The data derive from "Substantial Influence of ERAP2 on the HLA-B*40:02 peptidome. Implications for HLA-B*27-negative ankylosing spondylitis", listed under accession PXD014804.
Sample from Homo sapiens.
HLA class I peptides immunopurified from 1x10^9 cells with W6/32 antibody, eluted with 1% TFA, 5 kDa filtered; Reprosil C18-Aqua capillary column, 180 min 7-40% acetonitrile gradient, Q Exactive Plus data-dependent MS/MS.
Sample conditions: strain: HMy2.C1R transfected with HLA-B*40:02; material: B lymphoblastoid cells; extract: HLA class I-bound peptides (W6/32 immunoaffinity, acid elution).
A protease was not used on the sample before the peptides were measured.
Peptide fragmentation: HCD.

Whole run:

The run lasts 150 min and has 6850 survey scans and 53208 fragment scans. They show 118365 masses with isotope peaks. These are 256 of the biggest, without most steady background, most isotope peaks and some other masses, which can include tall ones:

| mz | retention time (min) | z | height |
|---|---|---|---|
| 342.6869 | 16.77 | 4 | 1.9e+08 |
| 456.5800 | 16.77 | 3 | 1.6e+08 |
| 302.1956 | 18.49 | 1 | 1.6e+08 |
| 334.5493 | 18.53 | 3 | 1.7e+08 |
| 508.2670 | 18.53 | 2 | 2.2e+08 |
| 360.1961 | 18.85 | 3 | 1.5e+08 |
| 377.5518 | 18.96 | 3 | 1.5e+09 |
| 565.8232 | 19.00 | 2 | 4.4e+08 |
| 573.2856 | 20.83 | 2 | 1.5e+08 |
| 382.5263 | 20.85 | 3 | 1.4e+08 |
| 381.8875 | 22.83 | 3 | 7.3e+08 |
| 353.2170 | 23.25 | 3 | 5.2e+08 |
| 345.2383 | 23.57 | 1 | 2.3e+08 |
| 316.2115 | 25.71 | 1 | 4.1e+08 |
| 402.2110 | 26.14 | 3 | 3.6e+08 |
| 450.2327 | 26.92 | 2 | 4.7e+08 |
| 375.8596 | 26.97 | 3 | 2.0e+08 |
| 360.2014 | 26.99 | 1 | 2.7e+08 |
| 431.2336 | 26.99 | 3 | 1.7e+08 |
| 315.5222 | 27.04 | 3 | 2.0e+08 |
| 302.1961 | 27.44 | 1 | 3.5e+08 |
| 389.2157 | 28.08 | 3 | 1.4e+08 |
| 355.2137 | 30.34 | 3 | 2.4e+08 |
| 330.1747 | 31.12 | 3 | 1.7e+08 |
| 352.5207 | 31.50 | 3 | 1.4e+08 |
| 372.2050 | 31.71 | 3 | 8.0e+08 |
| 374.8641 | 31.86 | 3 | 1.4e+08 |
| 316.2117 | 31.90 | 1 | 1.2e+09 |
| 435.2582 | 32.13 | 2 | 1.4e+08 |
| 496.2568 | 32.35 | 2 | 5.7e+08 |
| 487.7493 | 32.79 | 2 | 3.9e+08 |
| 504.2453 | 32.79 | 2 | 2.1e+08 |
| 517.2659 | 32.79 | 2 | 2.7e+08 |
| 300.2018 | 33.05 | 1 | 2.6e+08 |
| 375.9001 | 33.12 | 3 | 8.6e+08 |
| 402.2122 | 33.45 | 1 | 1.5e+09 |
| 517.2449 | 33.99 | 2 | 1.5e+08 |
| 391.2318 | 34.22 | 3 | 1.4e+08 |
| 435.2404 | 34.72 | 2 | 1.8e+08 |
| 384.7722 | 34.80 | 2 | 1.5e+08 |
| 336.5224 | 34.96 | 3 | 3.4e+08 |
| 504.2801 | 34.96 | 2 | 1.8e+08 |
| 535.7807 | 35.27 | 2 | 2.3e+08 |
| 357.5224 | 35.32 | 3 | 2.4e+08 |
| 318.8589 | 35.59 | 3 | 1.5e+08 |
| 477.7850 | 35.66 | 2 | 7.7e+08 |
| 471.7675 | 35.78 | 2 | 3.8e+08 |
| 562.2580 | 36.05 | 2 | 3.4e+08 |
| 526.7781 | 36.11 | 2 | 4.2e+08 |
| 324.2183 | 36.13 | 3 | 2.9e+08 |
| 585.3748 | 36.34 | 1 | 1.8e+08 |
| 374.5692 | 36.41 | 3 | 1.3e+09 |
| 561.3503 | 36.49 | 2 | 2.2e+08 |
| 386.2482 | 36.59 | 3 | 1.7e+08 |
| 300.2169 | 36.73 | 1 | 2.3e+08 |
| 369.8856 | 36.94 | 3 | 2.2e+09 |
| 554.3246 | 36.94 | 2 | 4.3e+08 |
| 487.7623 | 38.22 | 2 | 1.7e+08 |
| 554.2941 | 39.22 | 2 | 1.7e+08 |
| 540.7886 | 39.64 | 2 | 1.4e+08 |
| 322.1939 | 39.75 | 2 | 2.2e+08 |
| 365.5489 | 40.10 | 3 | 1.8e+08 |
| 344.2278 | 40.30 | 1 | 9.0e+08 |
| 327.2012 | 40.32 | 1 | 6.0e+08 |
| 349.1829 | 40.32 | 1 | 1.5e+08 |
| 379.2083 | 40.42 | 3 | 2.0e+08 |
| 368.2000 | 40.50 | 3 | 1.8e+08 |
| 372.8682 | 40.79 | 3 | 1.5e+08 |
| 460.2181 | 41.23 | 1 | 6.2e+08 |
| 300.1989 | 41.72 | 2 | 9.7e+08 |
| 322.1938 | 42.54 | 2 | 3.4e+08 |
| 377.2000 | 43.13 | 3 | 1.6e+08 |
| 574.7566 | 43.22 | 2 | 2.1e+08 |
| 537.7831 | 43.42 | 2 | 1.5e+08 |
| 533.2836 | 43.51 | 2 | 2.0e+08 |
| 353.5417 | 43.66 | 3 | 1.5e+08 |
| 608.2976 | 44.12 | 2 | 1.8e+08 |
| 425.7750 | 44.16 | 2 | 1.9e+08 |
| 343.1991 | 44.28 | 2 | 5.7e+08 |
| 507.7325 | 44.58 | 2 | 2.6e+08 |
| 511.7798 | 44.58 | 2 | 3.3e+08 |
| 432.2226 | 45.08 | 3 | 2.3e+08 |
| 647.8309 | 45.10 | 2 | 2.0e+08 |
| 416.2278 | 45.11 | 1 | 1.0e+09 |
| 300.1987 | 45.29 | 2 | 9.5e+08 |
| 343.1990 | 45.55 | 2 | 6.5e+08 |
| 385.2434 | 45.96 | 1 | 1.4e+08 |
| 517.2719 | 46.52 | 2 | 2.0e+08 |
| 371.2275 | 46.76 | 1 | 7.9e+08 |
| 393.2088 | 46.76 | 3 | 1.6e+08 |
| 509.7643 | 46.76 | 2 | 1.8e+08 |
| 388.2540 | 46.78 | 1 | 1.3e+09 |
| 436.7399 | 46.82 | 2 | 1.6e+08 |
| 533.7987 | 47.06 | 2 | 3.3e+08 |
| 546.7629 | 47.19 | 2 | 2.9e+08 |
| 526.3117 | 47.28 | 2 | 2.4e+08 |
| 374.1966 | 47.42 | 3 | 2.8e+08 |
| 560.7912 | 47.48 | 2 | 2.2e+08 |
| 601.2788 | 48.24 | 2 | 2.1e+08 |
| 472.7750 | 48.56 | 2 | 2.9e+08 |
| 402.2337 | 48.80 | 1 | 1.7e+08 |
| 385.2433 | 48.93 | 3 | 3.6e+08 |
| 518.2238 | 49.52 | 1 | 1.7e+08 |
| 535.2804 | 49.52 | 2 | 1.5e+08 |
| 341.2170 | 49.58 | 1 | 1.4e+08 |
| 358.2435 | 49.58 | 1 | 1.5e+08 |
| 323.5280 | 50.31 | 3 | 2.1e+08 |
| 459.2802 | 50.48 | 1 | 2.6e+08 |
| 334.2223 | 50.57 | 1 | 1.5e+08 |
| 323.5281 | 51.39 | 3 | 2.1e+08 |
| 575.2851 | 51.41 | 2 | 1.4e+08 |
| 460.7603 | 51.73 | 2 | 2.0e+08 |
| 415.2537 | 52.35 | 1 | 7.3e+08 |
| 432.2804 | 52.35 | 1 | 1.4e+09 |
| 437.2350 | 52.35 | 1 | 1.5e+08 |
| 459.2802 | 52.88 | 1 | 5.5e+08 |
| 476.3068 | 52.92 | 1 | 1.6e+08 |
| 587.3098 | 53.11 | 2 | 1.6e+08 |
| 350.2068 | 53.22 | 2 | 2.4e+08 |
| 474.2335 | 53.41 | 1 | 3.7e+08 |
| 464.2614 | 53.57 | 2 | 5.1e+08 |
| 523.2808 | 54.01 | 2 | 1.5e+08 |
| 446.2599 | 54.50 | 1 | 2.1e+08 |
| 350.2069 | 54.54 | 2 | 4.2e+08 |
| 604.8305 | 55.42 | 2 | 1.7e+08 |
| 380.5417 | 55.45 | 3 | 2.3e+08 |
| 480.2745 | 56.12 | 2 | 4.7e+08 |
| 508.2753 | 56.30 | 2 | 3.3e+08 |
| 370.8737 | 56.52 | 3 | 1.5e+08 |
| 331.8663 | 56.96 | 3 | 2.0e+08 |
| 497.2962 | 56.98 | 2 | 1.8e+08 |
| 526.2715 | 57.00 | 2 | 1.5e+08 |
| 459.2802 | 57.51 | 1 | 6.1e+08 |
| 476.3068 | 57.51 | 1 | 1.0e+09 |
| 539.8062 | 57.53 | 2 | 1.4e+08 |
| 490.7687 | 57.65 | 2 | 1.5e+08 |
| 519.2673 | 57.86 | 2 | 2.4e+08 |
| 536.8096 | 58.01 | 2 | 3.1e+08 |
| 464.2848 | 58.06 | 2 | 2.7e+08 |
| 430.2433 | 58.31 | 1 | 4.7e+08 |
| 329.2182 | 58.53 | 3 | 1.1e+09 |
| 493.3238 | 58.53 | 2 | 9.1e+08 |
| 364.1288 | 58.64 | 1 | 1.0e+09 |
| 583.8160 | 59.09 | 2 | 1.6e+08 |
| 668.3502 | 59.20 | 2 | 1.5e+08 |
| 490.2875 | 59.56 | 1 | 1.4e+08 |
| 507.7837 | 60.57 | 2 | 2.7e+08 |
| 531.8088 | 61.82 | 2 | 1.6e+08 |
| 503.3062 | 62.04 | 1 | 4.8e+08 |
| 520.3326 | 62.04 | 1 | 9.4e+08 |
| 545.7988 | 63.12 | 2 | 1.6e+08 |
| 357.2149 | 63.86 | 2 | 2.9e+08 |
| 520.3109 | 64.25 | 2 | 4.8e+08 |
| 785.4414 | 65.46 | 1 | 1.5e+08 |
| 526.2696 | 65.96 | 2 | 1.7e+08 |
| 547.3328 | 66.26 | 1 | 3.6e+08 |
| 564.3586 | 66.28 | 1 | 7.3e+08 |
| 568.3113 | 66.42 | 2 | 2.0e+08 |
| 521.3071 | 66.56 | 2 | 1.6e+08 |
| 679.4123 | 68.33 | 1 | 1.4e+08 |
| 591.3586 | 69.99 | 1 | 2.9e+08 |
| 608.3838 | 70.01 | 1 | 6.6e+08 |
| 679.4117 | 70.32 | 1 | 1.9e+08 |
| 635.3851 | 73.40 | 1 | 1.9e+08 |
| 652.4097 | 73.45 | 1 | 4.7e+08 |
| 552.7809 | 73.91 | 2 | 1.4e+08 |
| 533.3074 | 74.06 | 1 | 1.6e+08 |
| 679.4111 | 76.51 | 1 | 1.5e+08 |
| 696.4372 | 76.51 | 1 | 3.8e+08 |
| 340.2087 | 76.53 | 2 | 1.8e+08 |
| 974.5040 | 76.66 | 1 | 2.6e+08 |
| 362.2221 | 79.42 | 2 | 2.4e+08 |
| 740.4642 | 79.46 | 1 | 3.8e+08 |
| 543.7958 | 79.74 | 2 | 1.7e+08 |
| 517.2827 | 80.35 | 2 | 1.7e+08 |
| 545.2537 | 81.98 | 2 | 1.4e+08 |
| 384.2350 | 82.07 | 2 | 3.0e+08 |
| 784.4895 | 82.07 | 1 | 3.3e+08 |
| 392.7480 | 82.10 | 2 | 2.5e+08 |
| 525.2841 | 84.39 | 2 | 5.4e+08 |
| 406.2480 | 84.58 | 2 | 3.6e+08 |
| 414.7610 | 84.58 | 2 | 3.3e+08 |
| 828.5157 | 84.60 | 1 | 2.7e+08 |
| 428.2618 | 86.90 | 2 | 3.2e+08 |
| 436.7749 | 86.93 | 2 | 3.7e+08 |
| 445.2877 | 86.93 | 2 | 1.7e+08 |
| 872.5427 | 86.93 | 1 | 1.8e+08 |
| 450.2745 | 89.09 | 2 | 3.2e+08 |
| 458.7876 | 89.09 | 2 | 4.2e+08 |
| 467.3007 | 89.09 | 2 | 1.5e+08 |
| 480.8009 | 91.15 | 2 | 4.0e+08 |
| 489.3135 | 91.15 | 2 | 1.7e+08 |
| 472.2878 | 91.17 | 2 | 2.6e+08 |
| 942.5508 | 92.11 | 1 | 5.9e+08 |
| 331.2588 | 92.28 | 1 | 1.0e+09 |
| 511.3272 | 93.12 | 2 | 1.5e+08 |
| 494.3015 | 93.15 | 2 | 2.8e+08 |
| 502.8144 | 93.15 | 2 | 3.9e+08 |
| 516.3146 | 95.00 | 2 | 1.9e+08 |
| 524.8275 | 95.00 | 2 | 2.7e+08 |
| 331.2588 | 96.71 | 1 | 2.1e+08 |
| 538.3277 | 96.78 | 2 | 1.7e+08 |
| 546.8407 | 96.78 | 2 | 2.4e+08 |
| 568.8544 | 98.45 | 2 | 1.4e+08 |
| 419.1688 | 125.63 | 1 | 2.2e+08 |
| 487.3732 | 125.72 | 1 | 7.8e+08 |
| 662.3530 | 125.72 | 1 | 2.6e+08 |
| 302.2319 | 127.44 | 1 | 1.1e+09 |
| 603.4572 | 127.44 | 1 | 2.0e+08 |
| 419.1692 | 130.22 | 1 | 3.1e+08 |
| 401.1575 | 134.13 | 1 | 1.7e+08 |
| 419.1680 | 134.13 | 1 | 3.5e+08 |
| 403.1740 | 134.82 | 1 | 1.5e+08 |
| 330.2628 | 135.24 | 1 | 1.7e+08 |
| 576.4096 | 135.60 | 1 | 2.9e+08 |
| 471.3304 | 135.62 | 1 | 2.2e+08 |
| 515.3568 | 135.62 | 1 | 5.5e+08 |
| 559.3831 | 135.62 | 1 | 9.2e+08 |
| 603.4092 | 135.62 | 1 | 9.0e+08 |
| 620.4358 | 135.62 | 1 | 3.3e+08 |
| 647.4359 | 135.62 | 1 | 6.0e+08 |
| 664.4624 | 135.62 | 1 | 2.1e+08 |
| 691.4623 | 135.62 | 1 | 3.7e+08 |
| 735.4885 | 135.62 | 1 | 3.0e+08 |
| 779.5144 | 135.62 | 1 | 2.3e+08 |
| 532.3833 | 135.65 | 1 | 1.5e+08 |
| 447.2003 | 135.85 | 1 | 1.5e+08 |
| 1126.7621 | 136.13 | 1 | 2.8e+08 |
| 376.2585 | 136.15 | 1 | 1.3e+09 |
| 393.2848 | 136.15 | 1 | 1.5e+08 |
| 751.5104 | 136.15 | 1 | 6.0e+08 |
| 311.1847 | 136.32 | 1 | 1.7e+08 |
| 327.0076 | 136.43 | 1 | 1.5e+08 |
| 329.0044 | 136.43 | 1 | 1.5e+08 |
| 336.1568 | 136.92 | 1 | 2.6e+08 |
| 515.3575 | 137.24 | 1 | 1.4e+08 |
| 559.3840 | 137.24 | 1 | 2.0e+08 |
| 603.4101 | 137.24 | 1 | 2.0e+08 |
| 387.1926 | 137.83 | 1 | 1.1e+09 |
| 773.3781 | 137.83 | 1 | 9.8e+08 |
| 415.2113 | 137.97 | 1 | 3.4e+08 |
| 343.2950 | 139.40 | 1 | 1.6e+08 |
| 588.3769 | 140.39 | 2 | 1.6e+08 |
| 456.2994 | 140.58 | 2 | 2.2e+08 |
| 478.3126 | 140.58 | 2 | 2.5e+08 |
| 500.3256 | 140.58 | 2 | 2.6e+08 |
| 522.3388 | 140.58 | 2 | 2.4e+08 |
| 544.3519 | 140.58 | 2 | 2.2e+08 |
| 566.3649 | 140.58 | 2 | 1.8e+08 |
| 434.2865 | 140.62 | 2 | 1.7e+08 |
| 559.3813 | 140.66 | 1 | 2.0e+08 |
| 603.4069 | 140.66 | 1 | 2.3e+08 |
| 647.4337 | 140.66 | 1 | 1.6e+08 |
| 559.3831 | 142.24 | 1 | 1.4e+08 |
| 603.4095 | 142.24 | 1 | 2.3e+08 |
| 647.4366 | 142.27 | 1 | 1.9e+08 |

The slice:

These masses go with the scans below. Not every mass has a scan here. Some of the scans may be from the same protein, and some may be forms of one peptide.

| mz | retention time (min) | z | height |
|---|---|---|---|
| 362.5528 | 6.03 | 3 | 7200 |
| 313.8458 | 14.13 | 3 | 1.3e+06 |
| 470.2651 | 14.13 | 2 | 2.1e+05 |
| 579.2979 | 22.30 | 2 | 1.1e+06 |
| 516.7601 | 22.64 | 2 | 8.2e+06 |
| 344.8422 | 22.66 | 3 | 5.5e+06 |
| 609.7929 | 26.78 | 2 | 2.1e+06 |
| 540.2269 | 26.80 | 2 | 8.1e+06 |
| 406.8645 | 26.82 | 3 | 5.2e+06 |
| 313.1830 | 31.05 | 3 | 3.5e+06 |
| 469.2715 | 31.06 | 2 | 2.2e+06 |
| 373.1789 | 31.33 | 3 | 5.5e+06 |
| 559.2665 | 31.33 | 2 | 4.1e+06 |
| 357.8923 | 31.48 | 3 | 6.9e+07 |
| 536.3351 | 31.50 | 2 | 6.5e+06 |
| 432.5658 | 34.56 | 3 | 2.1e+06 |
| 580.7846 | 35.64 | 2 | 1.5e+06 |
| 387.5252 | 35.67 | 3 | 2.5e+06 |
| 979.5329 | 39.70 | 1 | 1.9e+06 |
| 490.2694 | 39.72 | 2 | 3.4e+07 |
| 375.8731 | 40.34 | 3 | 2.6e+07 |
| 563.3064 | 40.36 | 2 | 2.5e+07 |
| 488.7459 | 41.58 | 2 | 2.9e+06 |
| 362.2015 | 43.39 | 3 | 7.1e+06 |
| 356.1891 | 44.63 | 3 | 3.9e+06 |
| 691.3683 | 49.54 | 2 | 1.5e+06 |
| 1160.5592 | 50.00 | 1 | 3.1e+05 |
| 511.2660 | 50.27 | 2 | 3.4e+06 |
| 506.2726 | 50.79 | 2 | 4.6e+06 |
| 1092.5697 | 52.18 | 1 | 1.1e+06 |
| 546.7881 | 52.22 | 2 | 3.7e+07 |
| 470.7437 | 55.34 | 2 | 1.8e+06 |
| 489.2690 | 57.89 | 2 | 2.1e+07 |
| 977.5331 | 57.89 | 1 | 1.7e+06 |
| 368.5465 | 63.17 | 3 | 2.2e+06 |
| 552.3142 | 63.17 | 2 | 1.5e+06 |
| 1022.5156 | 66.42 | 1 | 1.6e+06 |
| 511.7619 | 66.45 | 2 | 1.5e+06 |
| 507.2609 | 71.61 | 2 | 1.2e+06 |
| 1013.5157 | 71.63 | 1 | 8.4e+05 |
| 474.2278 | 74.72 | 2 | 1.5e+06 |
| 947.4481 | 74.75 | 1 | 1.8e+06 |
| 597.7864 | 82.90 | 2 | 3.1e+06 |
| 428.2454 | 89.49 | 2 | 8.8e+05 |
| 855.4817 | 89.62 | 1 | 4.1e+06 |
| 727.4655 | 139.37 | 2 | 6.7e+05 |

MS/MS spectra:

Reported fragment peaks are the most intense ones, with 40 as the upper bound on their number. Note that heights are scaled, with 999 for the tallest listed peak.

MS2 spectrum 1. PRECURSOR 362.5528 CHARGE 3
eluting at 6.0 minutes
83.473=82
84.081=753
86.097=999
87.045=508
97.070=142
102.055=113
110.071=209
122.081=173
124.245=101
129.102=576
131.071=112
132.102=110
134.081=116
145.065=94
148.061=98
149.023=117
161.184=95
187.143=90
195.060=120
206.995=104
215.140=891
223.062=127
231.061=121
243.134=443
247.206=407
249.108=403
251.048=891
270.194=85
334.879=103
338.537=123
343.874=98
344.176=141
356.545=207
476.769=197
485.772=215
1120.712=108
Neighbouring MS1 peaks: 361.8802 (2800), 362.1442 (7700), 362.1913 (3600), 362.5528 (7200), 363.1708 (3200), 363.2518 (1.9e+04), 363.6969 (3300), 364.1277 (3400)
Candidates: no reliable match

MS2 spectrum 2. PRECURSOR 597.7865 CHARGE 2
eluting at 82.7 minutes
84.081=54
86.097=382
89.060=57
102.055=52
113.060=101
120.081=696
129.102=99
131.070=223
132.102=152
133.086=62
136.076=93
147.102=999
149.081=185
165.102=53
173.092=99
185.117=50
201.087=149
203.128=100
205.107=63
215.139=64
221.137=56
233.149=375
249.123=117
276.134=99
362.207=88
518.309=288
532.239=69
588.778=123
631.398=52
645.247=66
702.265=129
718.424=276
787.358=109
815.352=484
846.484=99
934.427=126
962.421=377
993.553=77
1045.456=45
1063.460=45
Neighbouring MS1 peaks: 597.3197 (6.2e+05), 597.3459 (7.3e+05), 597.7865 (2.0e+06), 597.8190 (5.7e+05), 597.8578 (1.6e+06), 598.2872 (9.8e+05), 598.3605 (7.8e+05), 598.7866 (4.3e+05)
Candidates:
1. REDEDGLFTL [0.95]
Protein: T-cell immunoglobulin and mucin domain-containing protein 4 (TIMD4, Q96H15)
Marked peaks:
mz,ion
86.097,Imm-L/I
102.055,Imm-E
120.081,Imm-F
132.102,y1
215.139,y2-H2O
233.149,y2
249.123,internal FT
362.207,y3-H2O
532.239,b9++
588.778,p-H2O++
645.247,b5
702.265,b6
787.358,a7
815.352,b7
934.427,a8
962.421,b8
1045.456,b9-H2O
1063.460,b9

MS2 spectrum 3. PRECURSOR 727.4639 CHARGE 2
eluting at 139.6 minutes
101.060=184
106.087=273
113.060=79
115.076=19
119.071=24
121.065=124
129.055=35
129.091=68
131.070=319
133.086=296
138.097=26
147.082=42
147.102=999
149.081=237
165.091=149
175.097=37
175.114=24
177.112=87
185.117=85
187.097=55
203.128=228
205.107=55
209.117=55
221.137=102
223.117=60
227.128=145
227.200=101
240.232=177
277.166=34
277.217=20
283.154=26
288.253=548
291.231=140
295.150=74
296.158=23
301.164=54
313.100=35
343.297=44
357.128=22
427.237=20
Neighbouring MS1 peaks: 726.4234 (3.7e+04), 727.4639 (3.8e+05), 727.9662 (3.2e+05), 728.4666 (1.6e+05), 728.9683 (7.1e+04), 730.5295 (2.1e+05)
Candidates: not identified

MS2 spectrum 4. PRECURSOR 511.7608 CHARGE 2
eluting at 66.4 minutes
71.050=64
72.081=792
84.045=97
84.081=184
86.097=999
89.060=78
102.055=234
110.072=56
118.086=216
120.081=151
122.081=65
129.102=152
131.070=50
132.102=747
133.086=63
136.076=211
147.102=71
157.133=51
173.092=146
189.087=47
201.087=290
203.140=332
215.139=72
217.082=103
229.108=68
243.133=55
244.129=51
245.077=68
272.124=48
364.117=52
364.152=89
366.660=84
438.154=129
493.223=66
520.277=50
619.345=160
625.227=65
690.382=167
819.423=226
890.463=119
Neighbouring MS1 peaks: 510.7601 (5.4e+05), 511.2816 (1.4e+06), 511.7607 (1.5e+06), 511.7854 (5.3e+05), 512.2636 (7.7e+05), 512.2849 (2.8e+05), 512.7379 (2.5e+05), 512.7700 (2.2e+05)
Candidates:
1. AEYLGANSVV [0.90]
Protein: Amidophosphoribosyltransferase (PPAT, Q06203)
Marked peaks:
mz,ion
72.081,Imm-V
84.045,Imm-E-H2O
86.097,Imm-L/I
102.055,Imm-E
118.086,y1
136.076,Imm-Y
173.092,a2
201.087,b2
364.152,b3

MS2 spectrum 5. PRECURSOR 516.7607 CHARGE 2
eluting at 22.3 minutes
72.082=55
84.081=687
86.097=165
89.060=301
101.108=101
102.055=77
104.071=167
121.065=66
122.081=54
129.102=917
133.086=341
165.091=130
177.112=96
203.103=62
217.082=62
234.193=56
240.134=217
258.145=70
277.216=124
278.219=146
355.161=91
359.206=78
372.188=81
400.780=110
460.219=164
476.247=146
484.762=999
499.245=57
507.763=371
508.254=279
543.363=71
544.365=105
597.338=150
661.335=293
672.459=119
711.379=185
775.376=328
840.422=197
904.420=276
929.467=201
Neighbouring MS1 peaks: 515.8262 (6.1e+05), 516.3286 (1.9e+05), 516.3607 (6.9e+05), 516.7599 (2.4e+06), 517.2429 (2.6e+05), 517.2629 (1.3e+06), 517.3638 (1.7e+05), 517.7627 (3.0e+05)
Candidates:
1. KENPM(+15.99)REL [0.90]
Protein: Large ribosomal subunit protein uL5 (RPL11, P62913)
Marked peaks:
mz,ion
84.081,Imm-K-NH3
86.097,Imm-L/I
101.108,a1
102.055,Imm-E
240.134,b2-H2O
258.145,b2
355.161,b3-NH3
372.188,b3
484.762,p-CH4SO++
597.338,y5-CH4SO
661.335,y5
711.379,y6-CH4SO
775.376,y6
840.422,y7-CH4SO
904.420,y7

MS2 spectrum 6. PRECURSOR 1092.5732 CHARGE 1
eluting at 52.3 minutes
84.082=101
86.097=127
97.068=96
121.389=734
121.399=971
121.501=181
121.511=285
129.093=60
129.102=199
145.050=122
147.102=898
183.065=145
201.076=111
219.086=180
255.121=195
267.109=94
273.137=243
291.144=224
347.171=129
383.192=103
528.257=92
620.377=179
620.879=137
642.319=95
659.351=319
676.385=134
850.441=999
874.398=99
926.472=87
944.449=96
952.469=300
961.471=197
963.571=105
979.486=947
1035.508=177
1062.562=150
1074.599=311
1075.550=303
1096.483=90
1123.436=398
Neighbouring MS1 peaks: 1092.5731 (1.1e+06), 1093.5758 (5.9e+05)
Candidates:
1. IESSPQYRL [0.99]
Protein: Ataxin-2-like protein (ATXN2L, Q8WWM7)
Marked peaks:
mz,ion
86.097,Imm-L/I
642.319,b6
659.351,y5-NH3
676.385,y5
850.441,y7
944.449,b8-NH3
961.471,b8
979.486,y8
1075.550,p-NH3

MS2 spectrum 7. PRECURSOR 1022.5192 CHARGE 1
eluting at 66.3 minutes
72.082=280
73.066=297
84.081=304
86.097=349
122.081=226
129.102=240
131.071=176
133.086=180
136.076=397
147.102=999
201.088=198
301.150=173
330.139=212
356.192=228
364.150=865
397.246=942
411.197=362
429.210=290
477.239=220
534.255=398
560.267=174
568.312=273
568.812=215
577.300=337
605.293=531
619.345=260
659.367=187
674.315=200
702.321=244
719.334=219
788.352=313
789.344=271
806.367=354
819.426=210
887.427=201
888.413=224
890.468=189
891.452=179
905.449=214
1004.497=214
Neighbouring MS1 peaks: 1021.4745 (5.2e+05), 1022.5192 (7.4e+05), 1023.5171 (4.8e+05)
Candidates:
1. AEYLGANSVV [0.99]
Protein: Amidophosphoribosyltransferase (PPAT, Q06203)
Marked peaks:
mz,ion
72.082,Imm-V
86.097,Imm-L/I
136.076,Imm-Y
201.088,b2
301.150,internal NSV
330.139,internal GANS
356.192,internal LGAN
364.150,b3
477.239,b4
534.255,b5
577.300,a6
605.293,b6
659.367,y7
719.334,b7
788.352,b8-H2O
789.344,b8-NH3
806.367,b8
887.427,b9-H2O
888.413,b9-NH3
905.449,b9
1004.497,p-H2O

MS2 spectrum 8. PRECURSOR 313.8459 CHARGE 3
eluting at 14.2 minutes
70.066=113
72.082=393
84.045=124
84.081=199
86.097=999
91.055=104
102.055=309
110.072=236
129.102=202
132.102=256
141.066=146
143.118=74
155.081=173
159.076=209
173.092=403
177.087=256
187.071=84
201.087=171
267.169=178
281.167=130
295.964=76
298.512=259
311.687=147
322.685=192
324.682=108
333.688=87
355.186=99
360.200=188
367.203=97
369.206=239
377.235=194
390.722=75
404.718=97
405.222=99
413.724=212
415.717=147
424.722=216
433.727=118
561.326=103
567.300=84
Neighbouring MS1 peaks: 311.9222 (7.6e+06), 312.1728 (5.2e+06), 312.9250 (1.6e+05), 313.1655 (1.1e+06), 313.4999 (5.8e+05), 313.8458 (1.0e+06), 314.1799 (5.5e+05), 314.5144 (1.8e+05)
Candidates:
1. GEHKEKVL [0.90]
Protein: Ataxin-2-like protein (ATXN2L, Q8WWM7)
Marked peaks:
mz,ion
72.082,Imm-V
84.045,Imm-E-H2O
84.081,Imm-K-NH3
86.097,Imm-L/I
102.055,Imm-E
110.072,Imm-H
132.102,y1
159.076,a2
187.071,b2
355.186,b6++
377.235,y6++
404.718,b7++
405.222,b7++ isotope

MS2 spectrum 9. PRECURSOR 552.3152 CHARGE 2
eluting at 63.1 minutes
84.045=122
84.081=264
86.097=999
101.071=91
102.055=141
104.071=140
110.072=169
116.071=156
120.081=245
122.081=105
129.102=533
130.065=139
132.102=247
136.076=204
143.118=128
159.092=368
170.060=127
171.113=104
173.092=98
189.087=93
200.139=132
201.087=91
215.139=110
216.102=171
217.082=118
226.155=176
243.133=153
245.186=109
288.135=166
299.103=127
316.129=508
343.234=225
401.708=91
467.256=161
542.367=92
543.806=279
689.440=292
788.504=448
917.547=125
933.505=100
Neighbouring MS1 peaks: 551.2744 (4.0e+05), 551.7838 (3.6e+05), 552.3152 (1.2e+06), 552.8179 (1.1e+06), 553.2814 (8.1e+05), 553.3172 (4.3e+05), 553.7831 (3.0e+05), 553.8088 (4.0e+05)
Candidates:
1. WEVFAKPKV [0.99]
Protein: NADH dehydrogenase [ubiquinone] 1 alpha subcomplex subunit 11 (NDUFA11, Q86Y39)
Marked peaks:
mz,ion
84.045,Imm-E-H2O
84.081,Imm-K-NH3
102.055,Imm-E
120.081,Imm-F
159.092,Imm-W
288.135,a2
316.129,b2
343.234,y3
542.367,y5
543.806,p-NH3++
689.440,y6
788.504,y7
917.547,y8

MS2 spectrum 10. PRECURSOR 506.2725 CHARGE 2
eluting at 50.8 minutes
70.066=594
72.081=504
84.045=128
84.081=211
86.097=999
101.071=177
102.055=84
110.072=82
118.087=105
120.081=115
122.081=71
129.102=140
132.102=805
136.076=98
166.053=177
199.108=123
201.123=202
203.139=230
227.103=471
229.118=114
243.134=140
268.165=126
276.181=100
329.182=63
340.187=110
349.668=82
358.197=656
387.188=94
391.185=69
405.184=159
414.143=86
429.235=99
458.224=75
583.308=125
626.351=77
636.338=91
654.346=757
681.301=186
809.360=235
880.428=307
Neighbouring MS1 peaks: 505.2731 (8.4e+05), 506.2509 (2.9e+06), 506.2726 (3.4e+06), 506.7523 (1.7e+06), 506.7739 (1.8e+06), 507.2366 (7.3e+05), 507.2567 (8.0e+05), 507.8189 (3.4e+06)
Candidates:
1. KEEPVAPEL [0.99]
Protein: Zinc finger protein 653 (ZNF653, Q96CK0)
Marked peaks:
mz,ion
70.066,Imm-P
72.081,Imm-V
84.045,Imm-E-H2O
84.081,Imm-K-NH3
86.097,Imm-L/I
102.055,Imm-E
132.102,y1
199.108,internal EP-CO
227.103,internal EP
243.134,y2-H2O
268.165,internal PVA
340.187,y3-H2O
358.197,y3
387.188,b3
429.235,y4
583.308,b5
626.351,a6
636.338,b6-H2O
654.346,b6

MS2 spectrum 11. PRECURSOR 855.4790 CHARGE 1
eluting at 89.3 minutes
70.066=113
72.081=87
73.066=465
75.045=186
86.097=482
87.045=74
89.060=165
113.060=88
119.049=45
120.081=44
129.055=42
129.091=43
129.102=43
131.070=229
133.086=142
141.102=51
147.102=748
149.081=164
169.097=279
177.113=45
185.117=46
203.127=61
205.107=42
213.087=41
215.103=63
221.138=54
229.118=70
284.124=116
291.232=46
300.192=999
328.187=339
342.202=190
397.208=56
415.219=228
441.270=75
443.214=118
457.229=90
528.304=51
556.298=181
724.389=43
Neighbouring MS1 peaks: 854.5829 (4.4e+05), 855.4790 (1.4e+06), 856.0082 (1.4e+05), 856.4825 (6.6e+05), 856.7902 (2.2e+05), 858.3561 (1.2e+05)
Candidates:
1. VDILDPAL [0.99]
Protein: 26S proteasome regulatory subunit 6A (PSMC3, P17980)
Marked peaks:
mz,ion
70.066,Imm-P
72.081,Imm-V
86.097,Imm-L/I
141.102,internal PA-CO
169.097,internal PA
213.087,internal DP
215.103,b2
229.118,internal DI
284.124,internal DPA
300.192,y3
328.187,b3
342.202,internal DIL
397.208,y4-H2O
415.219,y4
441.270,b4
457.229,internal DILD
528.304,y5
556.298,b5
724.389,b7

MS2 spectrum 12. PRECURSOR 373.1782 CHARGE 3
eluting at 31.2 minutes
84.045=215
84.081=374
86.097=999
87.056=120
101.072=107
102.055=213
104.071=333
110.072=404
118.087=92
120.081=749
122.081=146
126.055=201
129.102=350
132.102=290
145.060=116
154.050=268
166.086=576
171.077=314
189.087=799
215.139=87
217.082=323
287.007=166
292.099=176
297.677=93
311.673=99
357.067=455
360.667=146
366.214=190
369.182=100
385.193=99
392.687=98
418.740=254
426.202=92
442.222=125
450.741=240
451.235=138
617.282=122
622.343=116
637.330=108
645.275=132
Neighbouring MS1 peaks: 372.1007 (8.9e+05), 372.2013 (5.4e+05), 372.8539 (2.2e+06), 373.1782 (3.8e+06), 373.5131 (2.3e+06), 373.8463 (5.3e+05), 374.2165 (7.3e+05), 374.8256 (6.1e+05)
Candidates:
1. KEHDVQNTF [0.90]
Protein: 3-oxoacyl-[acyl-carrier-protein] reductase (CBR4, Q8N4T8)
Marked peaks:
mz,ion
84.045,Imm-E-H2O
84.081,Imm-K-NH3
87.056,Imm-N
101.072,Imm-Q
102.055,Imm-E
110.072,Imm-H
120.081,Imm-F
166.086,y1
360.667,b6-NH3++
369.182,b6++
426.202,b7++

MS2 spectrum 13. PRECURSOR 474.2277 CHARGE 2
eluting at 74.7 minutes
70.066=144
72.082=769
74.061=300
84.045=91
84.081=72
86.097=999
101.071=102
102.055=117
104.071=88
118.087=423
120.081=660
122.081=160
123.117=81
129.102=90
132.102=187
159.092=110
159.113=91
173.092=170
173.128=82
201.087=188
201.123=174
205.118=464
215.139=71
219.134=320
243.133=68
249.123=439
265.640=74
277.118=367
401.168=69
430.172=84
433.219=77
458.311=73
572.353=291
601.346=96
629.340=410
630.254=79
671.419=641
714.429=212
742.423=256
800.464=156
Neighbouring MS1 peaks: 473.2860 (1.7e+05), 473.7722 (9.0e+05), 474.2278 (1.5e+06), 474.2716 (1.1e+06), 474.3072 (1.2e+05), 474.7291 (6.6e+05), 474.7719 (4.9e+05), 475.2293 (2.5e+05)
Candidates:
1. AEWDQVTV [0.98]
Protein: Ribosomal biogenesis protein LAS1L (LAS1L, Q9Y4W2)
Marked peaks:
mz,ion
72.082,Imm-V
74.061,Imm-T
84.045,Imm-E-H2O
101.071,Imm-Q
102.055,Imm-E
118.087,y1
159.092,Imm-W
173.092,a2
201.087,b2
201.123,y2-H2O
219.134,y2
430.172,internal WDQ
630.254,b5
Probable co-eluting peptide: FEVNLRAV (2+, m/z 474.27): b2 277.118, y4 458.311, y5 572.353, y6 671.419, y7 800.464

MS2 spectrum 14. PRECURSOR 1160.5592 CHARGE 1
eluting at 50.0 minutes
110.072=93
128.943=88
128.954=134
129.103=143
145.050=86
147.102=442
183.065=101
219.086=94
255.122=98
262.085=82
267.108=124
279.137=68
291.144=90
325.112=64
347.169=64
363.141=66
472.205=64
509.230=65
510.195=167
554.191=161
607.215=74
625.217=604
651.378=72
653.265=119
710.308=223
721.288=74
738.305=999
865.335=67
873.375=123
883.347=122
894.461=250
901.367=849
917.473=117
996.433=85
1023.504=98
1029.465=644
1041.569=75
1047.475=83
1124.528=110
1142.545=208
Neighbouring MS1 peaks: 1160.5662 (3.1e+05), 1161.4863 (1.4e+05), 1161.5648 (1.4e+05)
Candidates:
1. HENEDIYKL [0.99]
Protein: Importin subunit alpha-4 (KPNA3, O00505) (or a close relative)
Marked peaks:
mz,ion
110.072,Imm-H
267.108,b2
472.205,internal NEDI
510.195,b4
607.215,b5-H2O
625.217,b5
651.378,y5
710.308,a6
721.288,b6-NH3
738.305,b6
873.375,a7
883.347,b7-H2O
894.461,y7
901.367,b7
1023.504,y8
1029.465,b8
1142.545,p-H2O

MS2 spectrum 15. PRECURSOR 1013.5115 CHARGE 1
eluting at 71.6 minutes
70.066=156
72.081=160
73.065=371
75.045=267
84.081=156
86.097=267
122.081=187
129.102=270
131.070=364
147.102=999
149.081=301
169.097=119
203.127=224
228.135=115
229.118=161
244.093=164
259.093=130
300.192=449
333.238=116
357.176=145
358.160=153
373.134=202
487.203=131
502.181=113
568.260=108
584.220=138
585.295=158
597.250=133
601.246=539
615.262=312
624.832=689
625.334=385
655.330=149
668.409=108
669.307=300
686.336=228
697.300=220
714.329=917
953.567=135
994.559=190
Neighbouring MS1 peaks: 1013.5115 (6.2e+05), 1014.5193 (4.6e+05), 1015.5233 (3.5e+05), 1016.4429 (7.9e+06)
Candidates:
1. VEEENIPAL [0.90]
Protein: Kinase D-interacting substrate of 220 kDa (KIDINS220, Q9ULH0)
Marked peaks:
mz,ion
70.066,Imm-P
72.081,Imm-V
86.097,Imm-L/I
229.118,b2
300.192,y3
357.176,internal ENI
358.160,b3
373.134,internal EEN
487.203,b4
502.181,internal EEEN
584.220,b5-NH3
601.246,b5
686.336,a6
697.300,b6-NH3
714.329,b6

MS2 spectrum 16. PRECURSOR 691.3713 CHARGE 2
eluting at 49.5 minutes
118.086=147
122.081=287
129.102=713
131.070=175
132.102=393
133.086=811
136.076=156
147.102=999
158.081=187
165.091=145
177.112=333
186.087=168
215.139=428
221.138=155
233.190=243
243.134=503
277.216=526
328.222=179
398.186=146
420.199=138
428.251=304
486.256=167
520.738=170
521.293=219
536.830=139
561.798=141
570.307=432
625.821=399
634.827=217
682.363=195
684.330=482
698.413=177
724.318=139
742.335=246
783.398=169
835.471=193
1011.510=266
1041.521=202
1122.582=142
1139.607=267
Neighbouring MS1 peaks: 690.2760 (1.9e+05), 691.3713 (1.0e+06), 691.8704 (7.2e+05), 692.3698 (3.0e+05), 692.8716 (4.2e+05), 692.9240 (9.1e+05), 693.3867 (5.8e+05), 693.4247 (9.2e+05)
Candidates:
1. IEKDLVHTEGQL [0.99]
Protein: Intraflagellar transport protein 25 homolog (IFT25, Q9Y547)
Marked peaks:
mz,ion
132.102,y1
215.139,a2
243.134,b2
486.256,b4
561.798,b10++
570.307,y10++
625.821,b11++
634.827,y11++
682.363,p-H2O++
684.330,y6
698.413,b6
783.398,y7
835.471,b7
1011.510,y9
1122.582,b10
1139.607,y10

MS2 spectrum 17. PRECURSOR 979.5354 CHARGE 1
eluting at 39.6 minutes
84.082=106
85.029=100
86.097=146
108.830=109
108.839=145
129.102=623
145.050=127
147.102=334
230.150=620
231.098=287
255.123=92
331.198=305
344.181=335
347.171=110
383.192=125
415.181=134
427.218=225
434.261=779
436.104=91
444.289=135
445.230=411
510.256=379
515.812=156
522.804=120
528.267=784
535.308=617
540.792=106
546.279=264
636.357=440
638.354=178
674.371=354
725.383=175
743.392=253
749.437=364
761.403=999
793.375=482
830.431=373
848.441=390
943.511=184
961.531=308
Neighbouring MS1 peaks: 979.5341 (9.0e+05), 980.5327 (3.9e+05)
Candidates:
1. TELTTKSSL [0.99]
Protein: E3 ubiquitin-protein ligase makorin-1 (MKRN1, Q9UHC7) (or a close relative)
Marked peaks:
mz,ion
84.082,Imm-K-NH3
86.097,Imm-L/I
230.150,internal TK
231.098,b2
331.198,internal TTK
344.181,b3
427.218,b4-H2O
434.261,y4
445.230,b4
528.267,b5-H2O
535.308,y5
546.279,b5
636.357,y6
674.371,b6
743.392,b7-H2O
749.437,y7
761.403,b7
830.431,b8-H2O
848.441,b8
961.531,p-H2O

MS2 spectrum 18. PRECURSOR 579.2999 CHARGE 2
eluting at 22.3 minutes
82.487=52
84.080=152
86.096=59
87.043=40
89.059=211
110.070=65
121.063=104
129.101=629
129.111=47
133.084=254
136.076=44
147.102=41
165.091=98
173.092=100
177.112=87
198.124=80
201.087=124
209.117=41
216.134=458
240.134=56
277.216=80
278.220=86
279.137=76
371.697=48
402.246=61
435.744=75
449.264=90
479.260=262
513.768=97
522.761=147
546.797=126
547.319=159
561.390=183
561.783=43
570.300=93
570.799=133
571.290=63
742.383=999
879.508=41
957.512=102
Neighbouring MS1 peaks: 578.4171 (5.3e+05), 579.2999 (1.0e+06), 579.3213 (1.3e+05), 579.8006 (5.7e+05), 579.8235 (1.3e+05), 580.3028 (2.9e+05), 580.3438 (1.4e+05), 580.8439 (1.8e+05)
Candidates:
1. AESKPNENRL [0.90]
Protein: Nipped-B-like protein (NIPBL, Q6KC79)
Marked peaks:
mz,ion
84.080,Imm-K-NH3
86.096,Imm-L/I
173.092,a2
201.087,b2
371.697,y6++
402.246,y3
435.744,y7++
479.260,y8++
570.300,p-H2O++
742.383,y6
957.512,y8

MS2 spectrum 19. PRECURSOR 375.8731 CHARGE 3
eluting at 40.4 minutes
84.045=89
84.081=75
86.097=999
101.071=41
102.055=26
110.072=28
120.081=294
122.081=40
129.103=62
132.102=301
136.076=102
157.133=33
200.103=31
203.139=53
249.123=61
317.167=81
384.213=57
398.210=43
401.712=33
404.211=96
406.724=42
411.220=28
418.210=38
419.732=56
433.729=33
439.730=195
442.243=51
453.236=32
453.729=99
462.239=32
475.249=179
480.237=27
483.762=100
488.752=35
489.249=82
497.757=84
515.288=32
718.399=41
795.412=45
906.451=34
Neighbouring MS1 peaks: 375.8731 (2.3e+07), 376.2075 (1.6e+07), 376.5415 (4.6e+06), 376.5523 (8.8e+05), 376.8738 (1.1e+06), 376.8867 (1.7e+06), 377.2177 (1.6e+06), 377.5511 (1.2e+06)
Candidates:
1. FERKYAQAI [0.90]
Protein: General transcription factor II-I (GTF2I, P78347)
Marked peaks:
mz,ion
84.045,Imm-E-H2O
84.081,Imm-K-NH3
86.097,Imm-L/I
101.071,Imm-Q
102.055,Imm-E
120.081,Imm-F
132.102,y1
136.076,Imm-Y
200.103,internal AQ
203.139,y2
249.123,a2
398.210,b6++
453.236,b7-H2O++
453.729,b7-NH3++
462.239,b7++
488.752,b8-H2O++
489.249,b8-NH3++
497.757,b8++
795.412,b6
906.451,b7-NH3

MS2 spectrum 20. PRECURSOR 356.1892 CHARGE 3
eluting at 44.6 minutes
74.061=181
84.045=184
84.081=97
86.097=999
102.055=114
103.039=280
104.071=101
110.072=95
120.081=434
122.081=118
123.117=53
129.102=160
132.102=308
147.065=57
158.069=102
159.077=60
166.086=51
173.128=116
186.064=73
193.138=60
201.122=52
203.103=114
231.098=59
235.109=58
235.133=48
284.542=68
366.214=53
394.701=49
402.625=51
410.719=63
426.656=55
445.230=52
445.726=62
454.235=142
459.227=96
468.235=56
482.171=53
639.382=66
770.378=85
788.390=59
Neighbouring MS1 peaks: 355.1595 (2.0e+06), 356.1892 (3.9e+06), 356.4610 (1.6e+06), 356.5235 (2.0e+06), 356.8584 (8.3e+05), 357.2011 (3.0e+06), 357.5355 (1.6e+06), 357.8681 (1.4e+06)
Candidates:
1. TERAKDFSL [0.70]
2. TGRFETKDI [0.05]
3. none of these [0.25]
More than one peptide fits the precursor and some of the fragments.
Protein: Prohibitin-2 (PHB2, Q99623), if the peptide is right
Marked peaks (top candidate):
mz,ion
74.061,a1
84.045,Imm-E-H2O
84.081,Imm-K-NH3
86.097,Imm-L/I
102.055,Imm-E
120.081,Imm-F
132.102,y1
201.122,y2-H2O
203.103,a2
231.098,b2
235.109,internal FS
459.227,b8-H2O++
468.235,b8++

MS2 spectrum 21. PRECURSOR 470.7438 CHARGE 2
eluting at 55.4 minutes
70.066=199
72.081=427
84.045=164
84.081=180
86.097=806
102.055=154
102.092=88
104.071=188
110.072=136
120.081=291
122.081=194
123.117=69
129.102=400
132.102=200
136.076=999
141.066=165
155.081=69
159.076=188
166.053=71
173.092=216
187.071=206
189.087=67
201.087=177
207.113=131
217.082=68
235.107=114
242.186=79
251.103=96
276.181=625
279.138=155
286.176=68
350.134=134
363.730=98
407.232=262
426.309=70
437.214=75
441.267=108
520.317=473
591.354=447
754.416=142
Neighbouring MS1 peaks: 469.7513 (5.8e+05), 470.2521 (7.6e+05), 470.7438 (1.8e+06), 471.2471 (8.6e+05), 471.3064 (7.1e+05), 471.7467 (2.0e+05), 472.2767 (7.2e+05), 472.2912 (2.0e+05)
Candidates:
1. ADYAIKIM(+15.99) [0.99]
Protein: Splicing factor 3B subunit 4 (SF3B4, Q15427)
Marked peaks:
mz,ion
84.081,Imm-K-NH3
86.097,Imm-L/I
102.055,y1-CH4SO
136.076,Imm-Y
159.076,a2
166.053,y1
187.071,b2
207.113,internal YA-CO
235.107,internal YA
242.186,internal IK
279.138,y2
350.134,b3
407.232,y3
426.309,internal AIKI
520.317,y4
591.354,y5
754.416,y6

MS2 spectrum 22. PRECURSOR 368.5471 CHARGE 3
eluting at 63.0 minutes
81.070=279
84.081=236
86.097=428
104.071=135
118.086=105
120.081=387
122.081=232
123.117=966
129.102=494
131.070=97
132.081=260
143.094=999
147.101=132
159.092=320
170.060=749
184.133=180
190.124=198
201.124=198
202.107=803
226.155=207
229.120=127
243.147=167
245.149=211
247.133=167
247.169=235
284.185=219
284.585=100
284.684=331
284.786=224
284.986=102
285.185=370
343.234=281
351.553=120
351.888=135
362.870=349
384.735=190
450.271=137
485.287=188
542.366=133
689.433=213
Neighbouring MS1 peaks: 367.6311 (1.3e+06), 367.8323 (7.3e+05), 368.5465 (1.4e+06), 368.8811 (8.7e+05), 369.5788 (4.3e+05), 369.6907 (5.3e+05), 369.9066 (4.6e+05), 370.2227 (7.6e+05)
The same neutral mass as scan 9, at another charge and at about the same time. The peaks in common include that scan's y3, y5 and y6.
Candidates:
1. WEVFAKPKV [0.99]
Protein: NADH dehydrogenase [ubiquinone] 1 alpha subcomplex subunit 11 (NDUFA11, Q86Y39)
Marked peaks:
mz,ion
84.081,Imm-K-NH3
118.086,y1
120.081,Imm-F
159.092,Imm-W
343.234,y3
362.870,p-NH3+++
450.271,y8-H2O++
542.366,y5
689.433,y6

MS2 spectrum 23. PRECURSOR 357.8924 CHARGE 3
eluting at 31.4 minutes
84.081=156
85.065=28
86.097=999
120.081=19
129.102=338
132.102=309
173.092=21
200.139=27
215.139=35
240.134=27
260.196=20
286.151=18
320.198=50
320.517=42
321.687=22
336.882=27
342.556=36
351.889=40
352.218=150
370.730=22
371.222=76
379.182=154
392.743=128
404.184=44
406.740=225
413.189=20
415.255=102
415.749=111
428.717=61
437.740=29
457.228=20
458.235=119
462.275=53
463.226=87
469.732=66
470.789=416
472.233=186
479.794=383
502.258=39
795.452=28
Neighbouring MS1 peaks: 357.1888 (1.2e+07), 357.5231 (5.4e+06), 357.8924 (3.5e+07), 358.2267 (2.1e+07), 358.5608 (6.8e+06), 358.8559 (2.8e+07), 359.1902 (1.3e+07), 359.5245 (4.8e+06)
Candidates:
1. RERVTVAKL [0.99]
Protein: Serine/threonine-protein kinase 38-like (STK38L, Q9Y2H1)
Marked peaks:
mz,ion
84.081,Imm-K-NH3
86.097,Imm-L/I
132.102,y1
200.139,internal AK
260.196,y2
286.151,b2
321.687,b5++
351.889,p-H2O+++
352.218,p-NH3+++
371.222,b6++
406.740,b7++
462.275,b8-NH3++
470.789,b8++
795.452,b7-NH3

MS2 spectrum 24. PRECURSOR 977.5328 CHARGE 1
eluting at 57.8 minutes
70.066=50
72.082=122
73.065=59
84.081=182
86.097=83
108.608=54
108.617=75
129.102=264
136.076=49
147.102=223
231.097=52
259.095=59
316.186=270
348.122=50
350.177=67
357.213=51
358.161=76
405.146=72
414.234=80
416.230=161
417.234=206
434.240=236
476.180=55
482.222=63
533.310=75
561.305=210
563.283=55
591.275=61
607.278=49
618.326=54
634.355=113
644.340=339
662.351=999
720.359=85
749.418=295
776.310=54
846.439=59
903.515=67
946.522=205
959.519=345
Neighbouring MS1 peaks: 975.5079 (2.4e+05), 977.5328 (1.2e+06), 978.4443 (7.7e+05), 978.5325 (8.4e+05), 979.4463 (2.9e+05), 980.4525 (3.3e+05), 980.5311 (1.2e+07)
Candidates:
1. VEKGFTPSL [0.99]
Protein: Long-chain-fatty-acid--CoA ligase 5 (ACSL5, Q9ULC5)
Marked peaks:
mz,ion
70.066,Imm-P
72.082,Imm-V
84.081,Imm-K-NH3
86.097,Imm-L/I
316.186,y3
357.213,b3
414.234,b4
417.234,y4
434.240,internal KGFT
533.310,a5
561.305,b5
634.355,a6
644.340,b6-H2O
662.351,b6
749.418,y7
846.439,b8
959.519,p-H2O
Probable co-eluting peptide: EEIGAEM(+15.99)AL (1+, m/z 978.45): y3 350.177, y6 607.278, y7 720.359, b7 776.310

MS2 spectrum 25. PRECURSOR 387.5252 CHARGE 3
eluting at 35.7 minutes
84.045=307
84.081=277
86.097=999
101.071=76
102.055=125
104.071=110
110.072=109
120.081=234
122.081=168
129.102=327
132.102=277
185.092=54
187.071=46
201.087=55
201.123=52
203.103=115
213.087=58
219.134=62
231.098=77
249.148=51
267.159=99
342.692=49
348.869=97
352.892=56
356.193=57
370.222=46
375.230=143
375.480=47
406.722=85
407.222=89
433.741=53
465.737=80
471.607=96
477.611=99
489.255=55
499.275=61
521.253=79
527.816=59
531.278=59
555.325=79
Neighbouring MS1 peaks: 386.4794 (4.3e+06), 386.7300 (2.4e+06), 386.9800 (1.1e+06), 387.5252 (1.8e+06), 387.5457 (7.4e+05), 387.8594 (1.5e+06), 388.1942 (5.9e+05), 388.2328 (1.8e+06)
Candidates:
1. TEM(+15.99)DIAKHSL [0.99]
Protein: Protein CREG1 (CREG1, O75629)
Marked peaks:
mz,ion
84.045,Imm-E-H2O
84.081,Imm-K-NH3
86.097,Imm-L/I
102.055,Imm-E
110.072,Imm-H
132.102,y1
201.123,y2-H2O
203.103,a2
213.087,b2-H2O
219.134,y2
231.098,b2
356.193,y3
433.741,y8-CH4SO++
465.737,y8++
521.253,y9-H2O++
555.325,y5

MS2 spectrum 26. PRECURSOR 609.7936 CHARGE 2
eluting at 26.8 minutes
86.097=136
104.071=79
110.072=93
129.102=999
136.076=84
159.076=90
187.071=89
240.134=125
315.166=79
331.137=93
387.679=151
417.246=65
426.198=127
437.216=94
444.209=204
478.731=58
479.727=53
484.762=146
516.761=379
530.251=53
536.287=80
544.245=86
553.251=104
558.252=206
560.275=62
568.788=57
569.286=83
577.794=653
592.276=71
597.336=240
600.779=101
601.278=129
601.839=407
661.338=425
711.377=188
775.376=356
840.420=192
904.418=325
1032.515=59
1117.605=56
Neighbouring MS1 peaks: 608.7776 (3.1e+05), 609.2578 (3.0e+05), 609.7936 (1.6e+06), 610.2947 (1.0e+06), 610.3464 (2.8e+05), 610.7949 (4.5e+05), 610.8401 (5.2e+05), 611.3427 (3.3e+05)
Relative to scan 5, the neutral mass is about 186.07 Da heavier. Recurring here: scan 5's y5, y6 and y7. Moved by the same mass: scan 5's b2 to 444.209 (b4 here), b3 to 558.252 (b5 here).
Candidates:
1. GEKENPM(+15.99)REL [0.99]
Protein: Large ribosomal subunit protein uL5 (RPL11, P62913)
Marked peaks:
mz,ion
86.097,Imm-L/I
159.076,a2
187.071,b2
315.166,b3
417.246,y3
426.198,b4-H2O
444.209,b4
479.727,b8++
484.762,y8-CH4SO++
516.761,y8++
544.245,b9++
558.252,b5
577.794,p-CH4SO++
597.336,y5-CH4SO
601.278,p-NH3++
661.338,y5
711.377,y6-CH4SO
775.376,y6
840.420,y7-CH4SO
904.418,y7
1032.515,y8

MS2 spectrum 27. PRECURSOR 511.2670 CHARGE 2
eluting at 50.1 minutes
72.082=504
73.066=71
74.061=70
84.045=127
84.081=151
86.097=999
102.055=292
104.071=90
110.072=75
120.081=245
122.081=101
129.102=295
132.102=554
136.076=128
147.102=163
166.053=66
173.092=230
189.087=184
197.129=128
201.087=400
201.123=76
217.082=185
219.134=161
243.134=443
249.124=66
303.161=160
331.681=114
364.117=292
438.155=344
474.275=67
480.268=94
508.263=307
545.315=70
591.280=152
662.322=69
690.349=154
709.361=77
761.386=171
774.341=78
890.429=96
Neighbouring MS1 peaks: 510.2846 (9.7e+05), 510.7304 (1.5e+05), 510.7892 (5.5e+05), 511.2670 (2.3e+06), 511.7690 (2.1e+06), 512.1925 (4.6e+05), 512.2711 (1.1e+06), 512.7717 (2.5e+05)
Candidates:
1. SEKM(+15.99)VVAEL [0.99]
Protein: A-kinase anchor protein 9 (AKAP9, Q99996)
Marked peaks:
mz,ion
72.082,Imm-V
84.045,Imm-E-H2O
84.081,Imm-K-NH3
86.097,Imm-L/I
102.055,Imm-E
132.102,y1
173.092,internal AE-CO
189.087,a2
201.087,internal AE
217.082,b2
243.134,y2-H2O
474.275,internal KM(+15.99)VV
591.280,b5
690.349,b6
761.386,b7
890.429,b8

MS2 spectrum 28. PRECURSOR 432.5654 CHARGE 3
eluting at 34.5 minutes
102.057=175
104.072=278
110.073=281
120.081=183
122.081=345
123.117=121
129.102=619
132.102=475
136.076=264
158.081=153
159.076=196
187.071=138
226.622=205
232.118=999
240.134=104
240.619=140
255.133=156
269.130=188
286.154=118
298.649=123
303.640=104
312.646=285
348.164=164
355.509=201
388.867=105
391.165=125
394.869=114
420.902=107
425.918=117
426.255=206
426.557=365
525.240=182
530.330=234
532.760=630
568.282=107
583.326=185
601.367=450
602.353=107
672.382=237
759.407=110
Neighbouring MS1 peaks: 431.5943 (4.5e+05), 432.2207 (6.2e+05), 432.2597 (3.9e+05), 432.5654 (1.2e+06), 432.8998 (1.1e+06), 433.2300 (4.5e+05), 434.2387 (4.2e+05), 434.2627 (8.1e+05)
Candidates:
1. GERHGSAAERLL [0.99]
Protein: Splicing factor 3B subunit 4 (SF3B4, Q15427)
Marked peaks:
mz,ion
110.073,Imm-H
132.102,y1
159.076,a2
187.071,b2
240.619,b4++
269.130,b5++
303.640,b6-H2O++
312.646,b6++
348.164,b7++
530.330,y4
601.367,y5

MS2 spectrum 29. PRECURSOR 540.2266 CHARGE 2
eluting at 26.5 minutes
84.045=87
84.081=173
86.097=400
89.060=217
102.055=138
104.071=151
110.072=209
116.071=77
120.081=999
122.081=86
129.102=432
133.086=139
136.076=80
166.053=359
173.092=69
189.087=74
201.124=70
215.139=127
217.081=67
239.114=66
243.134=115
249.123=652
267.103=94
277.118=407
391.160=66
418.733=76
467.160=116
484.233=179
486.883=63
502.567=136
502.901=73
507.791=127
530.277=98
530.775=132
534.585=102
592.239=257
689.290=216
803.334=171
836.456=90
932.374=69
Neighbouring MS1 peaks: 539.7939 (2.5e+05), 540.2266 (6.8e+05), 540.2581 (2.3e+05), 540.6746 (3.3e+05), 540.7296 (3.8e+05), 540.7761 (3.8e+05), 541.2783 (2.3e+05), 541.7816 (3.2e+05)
Candidates:
1. FENPHTSTM(+15.99) [0.99]
Protein: A-type voltage-gated potassium channel KCND2 (KCND2, Q9NZV8)
Marked peaks:
mz,ion
84.045,Imm-E-H2O
102.055,Imm-E
110.072,Imm-H
120.081,Imm-F
166.053,y1
189.087,internal TS
239.114,internal HT
249.123,a2
267.103,y2
277.118,b2
391.160,b3
592.239,y5
689.290,y6
803.334,y7
932.374,y8

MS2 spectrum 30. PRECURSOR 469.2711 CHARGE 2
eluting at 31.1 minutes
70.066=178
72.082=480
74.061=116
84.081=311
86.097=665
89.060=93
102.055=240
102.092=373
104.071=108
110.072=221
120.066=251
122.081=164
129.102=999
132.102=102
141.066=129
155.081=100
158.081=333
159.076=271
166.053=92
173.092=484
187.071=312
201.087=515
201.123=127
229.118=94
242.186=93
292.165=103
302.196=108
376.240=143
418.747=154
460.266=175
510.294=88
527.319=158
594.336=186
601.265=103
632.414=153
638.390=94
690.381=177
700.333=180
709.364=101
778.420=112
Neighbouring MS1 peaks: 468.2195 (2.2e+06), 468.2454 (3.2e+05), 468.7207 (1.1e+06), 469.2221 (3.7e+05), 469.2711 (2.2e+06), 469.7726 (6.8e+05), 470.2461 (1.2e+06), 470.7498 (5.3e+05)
Candidates:
1. GELKVYKT [0.99]
Protein: Centromere protein C (CENPC, Q03188)
Marked peaks:
mz,ion
72.082,Imm-V
74.061,Imm-T
84.081,Imm-K-NH3
86.097,Imm-L/I
102.055,y1-H2O
120.066,y1
159.076,a2
187.071,b2
376.240,y6++
460.266,p-H2O++
510.294,y4
527.319,b5
638.390,y5
690.381,b6

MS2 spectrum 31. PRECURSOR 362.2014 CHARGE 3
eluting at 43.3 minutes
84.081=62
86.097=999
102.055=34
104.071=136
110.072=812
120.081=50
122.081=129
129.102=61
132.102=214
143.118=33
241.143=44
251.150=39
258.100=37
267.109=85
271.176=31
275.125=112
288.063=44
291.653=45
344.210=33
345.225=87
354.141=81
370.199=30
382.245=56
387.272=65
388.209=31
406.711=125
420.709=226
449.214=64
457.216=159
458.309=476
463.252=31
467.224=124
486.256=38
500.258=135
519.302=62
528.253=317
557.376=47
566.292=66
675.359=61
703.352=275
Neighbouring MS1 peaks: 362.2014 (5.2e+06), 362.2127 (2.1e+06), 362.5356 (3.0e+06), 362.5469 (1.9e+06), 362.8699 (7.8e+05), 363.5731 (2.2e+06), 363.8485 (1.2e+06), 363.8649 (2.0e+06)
Candidates:
1. HESLVHHIL [0.99]
Protein: DBH-like monooxygenase protein 1 (MOXD1, Q6UVY6)
Marked peaks:
mz,ion
86.097,Imm-L/I
102.055,Imm-E
110.072,Imm-H
132.102,y1
251.150,internal HI
267.109,b2
275.125,internal HH
354.141,b3
382.245,y3
388.209,internal HHI
420.709,b7++
449.214,b4-H2O
467.224,b4
519.302,y4
566.292,b5
675.359,a6
703.352,b6

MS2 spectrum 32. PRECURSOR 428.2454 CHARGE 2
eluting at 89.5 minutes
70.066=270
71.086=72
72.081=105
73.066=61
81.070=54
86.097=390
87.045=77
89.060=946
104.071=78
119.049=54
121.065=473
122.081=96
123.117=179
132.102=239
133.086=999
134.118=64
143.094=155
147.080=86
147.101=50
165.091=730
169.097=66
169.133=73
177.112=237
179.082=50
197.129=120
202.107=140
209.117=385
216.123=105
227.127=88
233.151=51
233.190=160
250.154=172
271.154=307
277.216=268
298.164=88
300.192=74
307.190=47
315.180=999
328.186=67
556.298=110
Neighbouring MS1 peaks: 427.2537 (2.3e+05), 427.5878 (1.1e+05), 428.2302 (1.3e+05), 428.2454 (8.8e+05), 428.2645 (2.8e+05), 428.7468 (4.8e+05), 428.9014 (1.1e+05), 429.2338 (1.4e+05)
The same neutral mass as scan 11, in a different charge state and at about the same time. Shared peaks include that scan's b3, b5 and y3.
Candidates:
1. VDILDPAL [0.80]
2. none of these [0.20]
Protein: 26S proteasome regulatory subunit 6A (PSMC3, P17980), if the peptide is right
Marked peaks:
mz,ion
70.066,Imm-P
72.081,Imm-V
86.097,Imm-L/I
132.102,y1
300.192,y3
328.186,b3
556.298,b5

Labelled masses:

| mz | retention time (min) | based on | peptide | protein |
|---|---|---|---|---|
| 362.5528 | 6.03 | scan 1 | no label | - |
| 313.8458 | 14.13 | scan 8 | GEHKEKVL | ATXN2L |
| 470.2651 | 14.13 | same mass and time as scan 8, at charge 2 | GEHKEKVL | ATXN2L |
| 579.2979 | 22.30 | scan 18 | AESKPNENRL | NIPBL |
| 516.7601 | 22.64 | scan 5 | KENPM(+15.99)REL | RPL11 |
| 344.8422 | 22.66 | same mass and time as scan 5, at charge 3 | KENPM(+15.99)REL | RPL11 |
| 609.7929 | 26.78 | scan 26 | GEKENPM(+15.99)REL | RPL11 |
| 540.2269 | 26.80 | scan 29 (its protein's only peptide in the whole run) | FENPHTSTM(+15.99) | KCND2 (rests on one peptide) |
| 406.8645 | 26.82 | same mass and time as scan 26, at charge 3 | GEKENPM(+15.99)REL | RPL11 |
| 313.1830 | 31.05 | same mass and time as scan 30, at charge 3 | GELKVYKT | CENPC |
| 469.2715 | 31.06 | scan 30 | GELKVYKT | CENPC |
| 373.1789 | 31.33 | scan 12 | KEHDVQNTF | CBR4 |
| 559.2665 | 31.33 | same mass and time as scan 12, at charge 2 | KEHDVQNTF | CBR4 |
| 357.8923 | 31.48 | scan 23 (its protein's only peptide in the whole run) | RERVTVAKL | STK38L (rests on one peptide) |
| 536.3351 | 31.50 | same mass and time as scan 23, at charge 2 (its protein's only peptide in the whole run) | RERVTVAKL | STK38L (rests on one peptide) |
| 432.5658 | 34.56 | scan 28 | GERHGSAAERLL | SF3B4 |
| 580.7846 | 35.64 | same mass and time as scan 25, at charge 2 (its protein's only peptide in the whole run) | TEM(+15.99)DIAKHSL | CREG1 (rests on one peptide) |
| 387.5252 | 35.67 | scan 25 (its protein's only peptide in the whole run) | TEM(+15.99)DIAKHSL | CREG1 (rests on one peptide) |
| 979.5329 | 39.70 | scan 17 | TELTTKSSL | MKRN1 (or a close relative) |
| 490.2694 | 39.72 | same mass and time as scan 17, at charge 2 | TELTTKSSL | MKRN1 (or a close relative) |
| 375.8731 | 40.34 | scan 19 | FERKYAQAI | GTF2I |
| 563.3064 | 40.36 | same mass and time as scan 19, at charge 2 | FERKYAQAI | GTF2I |
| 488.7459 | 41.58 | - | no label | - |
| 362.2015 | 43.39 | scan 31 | HESLVHHIL | MOXD1 |
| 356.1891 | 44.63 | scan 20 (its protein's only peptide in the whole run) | TERAKDFSL (uncertain) | PHB2, if the peptide is right (rests on one peptide) |
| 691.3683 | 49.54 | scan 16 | IEKDLVHTEGQL | IFT25 |
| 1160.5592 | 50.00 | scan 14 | HENEDIYKL | KPNA3 (or a close relative) |
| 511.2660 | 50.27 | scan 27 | SEKM(+15.99)VVAEL | AKAP9 |
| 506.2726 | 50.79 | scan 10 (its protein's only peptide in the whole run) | KEEPVAPEL | ZNF653 (rests on one peptide) |
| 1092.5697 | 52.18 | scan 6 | IESSPQYRL | ATXN2L |
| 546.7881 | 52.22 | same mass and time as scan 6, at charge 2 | IESSPQYRL | ATXN2L |
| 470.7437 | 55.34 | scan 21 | ADYAIKIM(+15.99) | SF3B4 |
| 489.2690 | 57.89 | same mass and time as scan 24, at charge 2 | VEKGFTPSL | ACSL5 |
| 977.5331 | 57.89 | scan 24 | VEKGFTPSL | ACSL5 |
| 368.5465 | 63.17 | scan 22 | WEVFAKPKV | NDUFA11 |
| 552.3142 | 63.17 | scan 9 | WEVFAKPKV | NDUFA11 |
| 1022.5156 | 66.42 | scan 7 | AEYLGANSVV | PPAT |
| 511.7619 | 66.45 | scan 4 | AEYLGANSVV | PPAT |
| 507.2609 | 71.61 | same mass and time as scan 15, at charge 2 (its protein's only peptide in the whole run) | VEEENIPAL | KIDINS220 (rests on one peptide) |
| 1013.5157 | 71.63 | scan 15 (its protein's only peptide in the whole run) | VEEENIPAL | KIDINS220 (rests on one peptide) |
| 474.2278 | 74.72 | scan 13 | AEWDQVTV | LAS1L |
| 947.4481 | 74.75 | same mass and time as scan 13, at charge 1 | AEWDQVTV | LAS1L |
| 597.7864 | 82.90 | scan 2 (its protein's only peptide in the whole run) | REDEDGLFTL | TIMD4 (rests on one peptide) |
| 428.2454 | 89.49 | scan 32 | VDILDPAL (uncertain) | PSMC3, if the peptide is right |
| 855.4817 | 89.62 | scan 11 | VDILDPAL | PSMC3 |
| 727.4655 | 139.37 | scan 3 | no label | - |

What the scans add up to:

- Scans 5 and 26: 2 peptides of Large ribosomal subunit protein uL5 (RPL11, P62913). These scans cover residues 6-15 of its 178 residues.
- Scans 6 and 8: 2 peptides of Ataxin-2-like protein (ATXN2L, Q8WWM7). These scans cover residues 221-228 and 303-311 of its 1075 residues.
- Scans 21 and 28: 2 peptides of Splicing factor 3B subunit 4 (SF3B4, Q15427). These scans cover residues 67-74 and 184-195 of its 424 residues.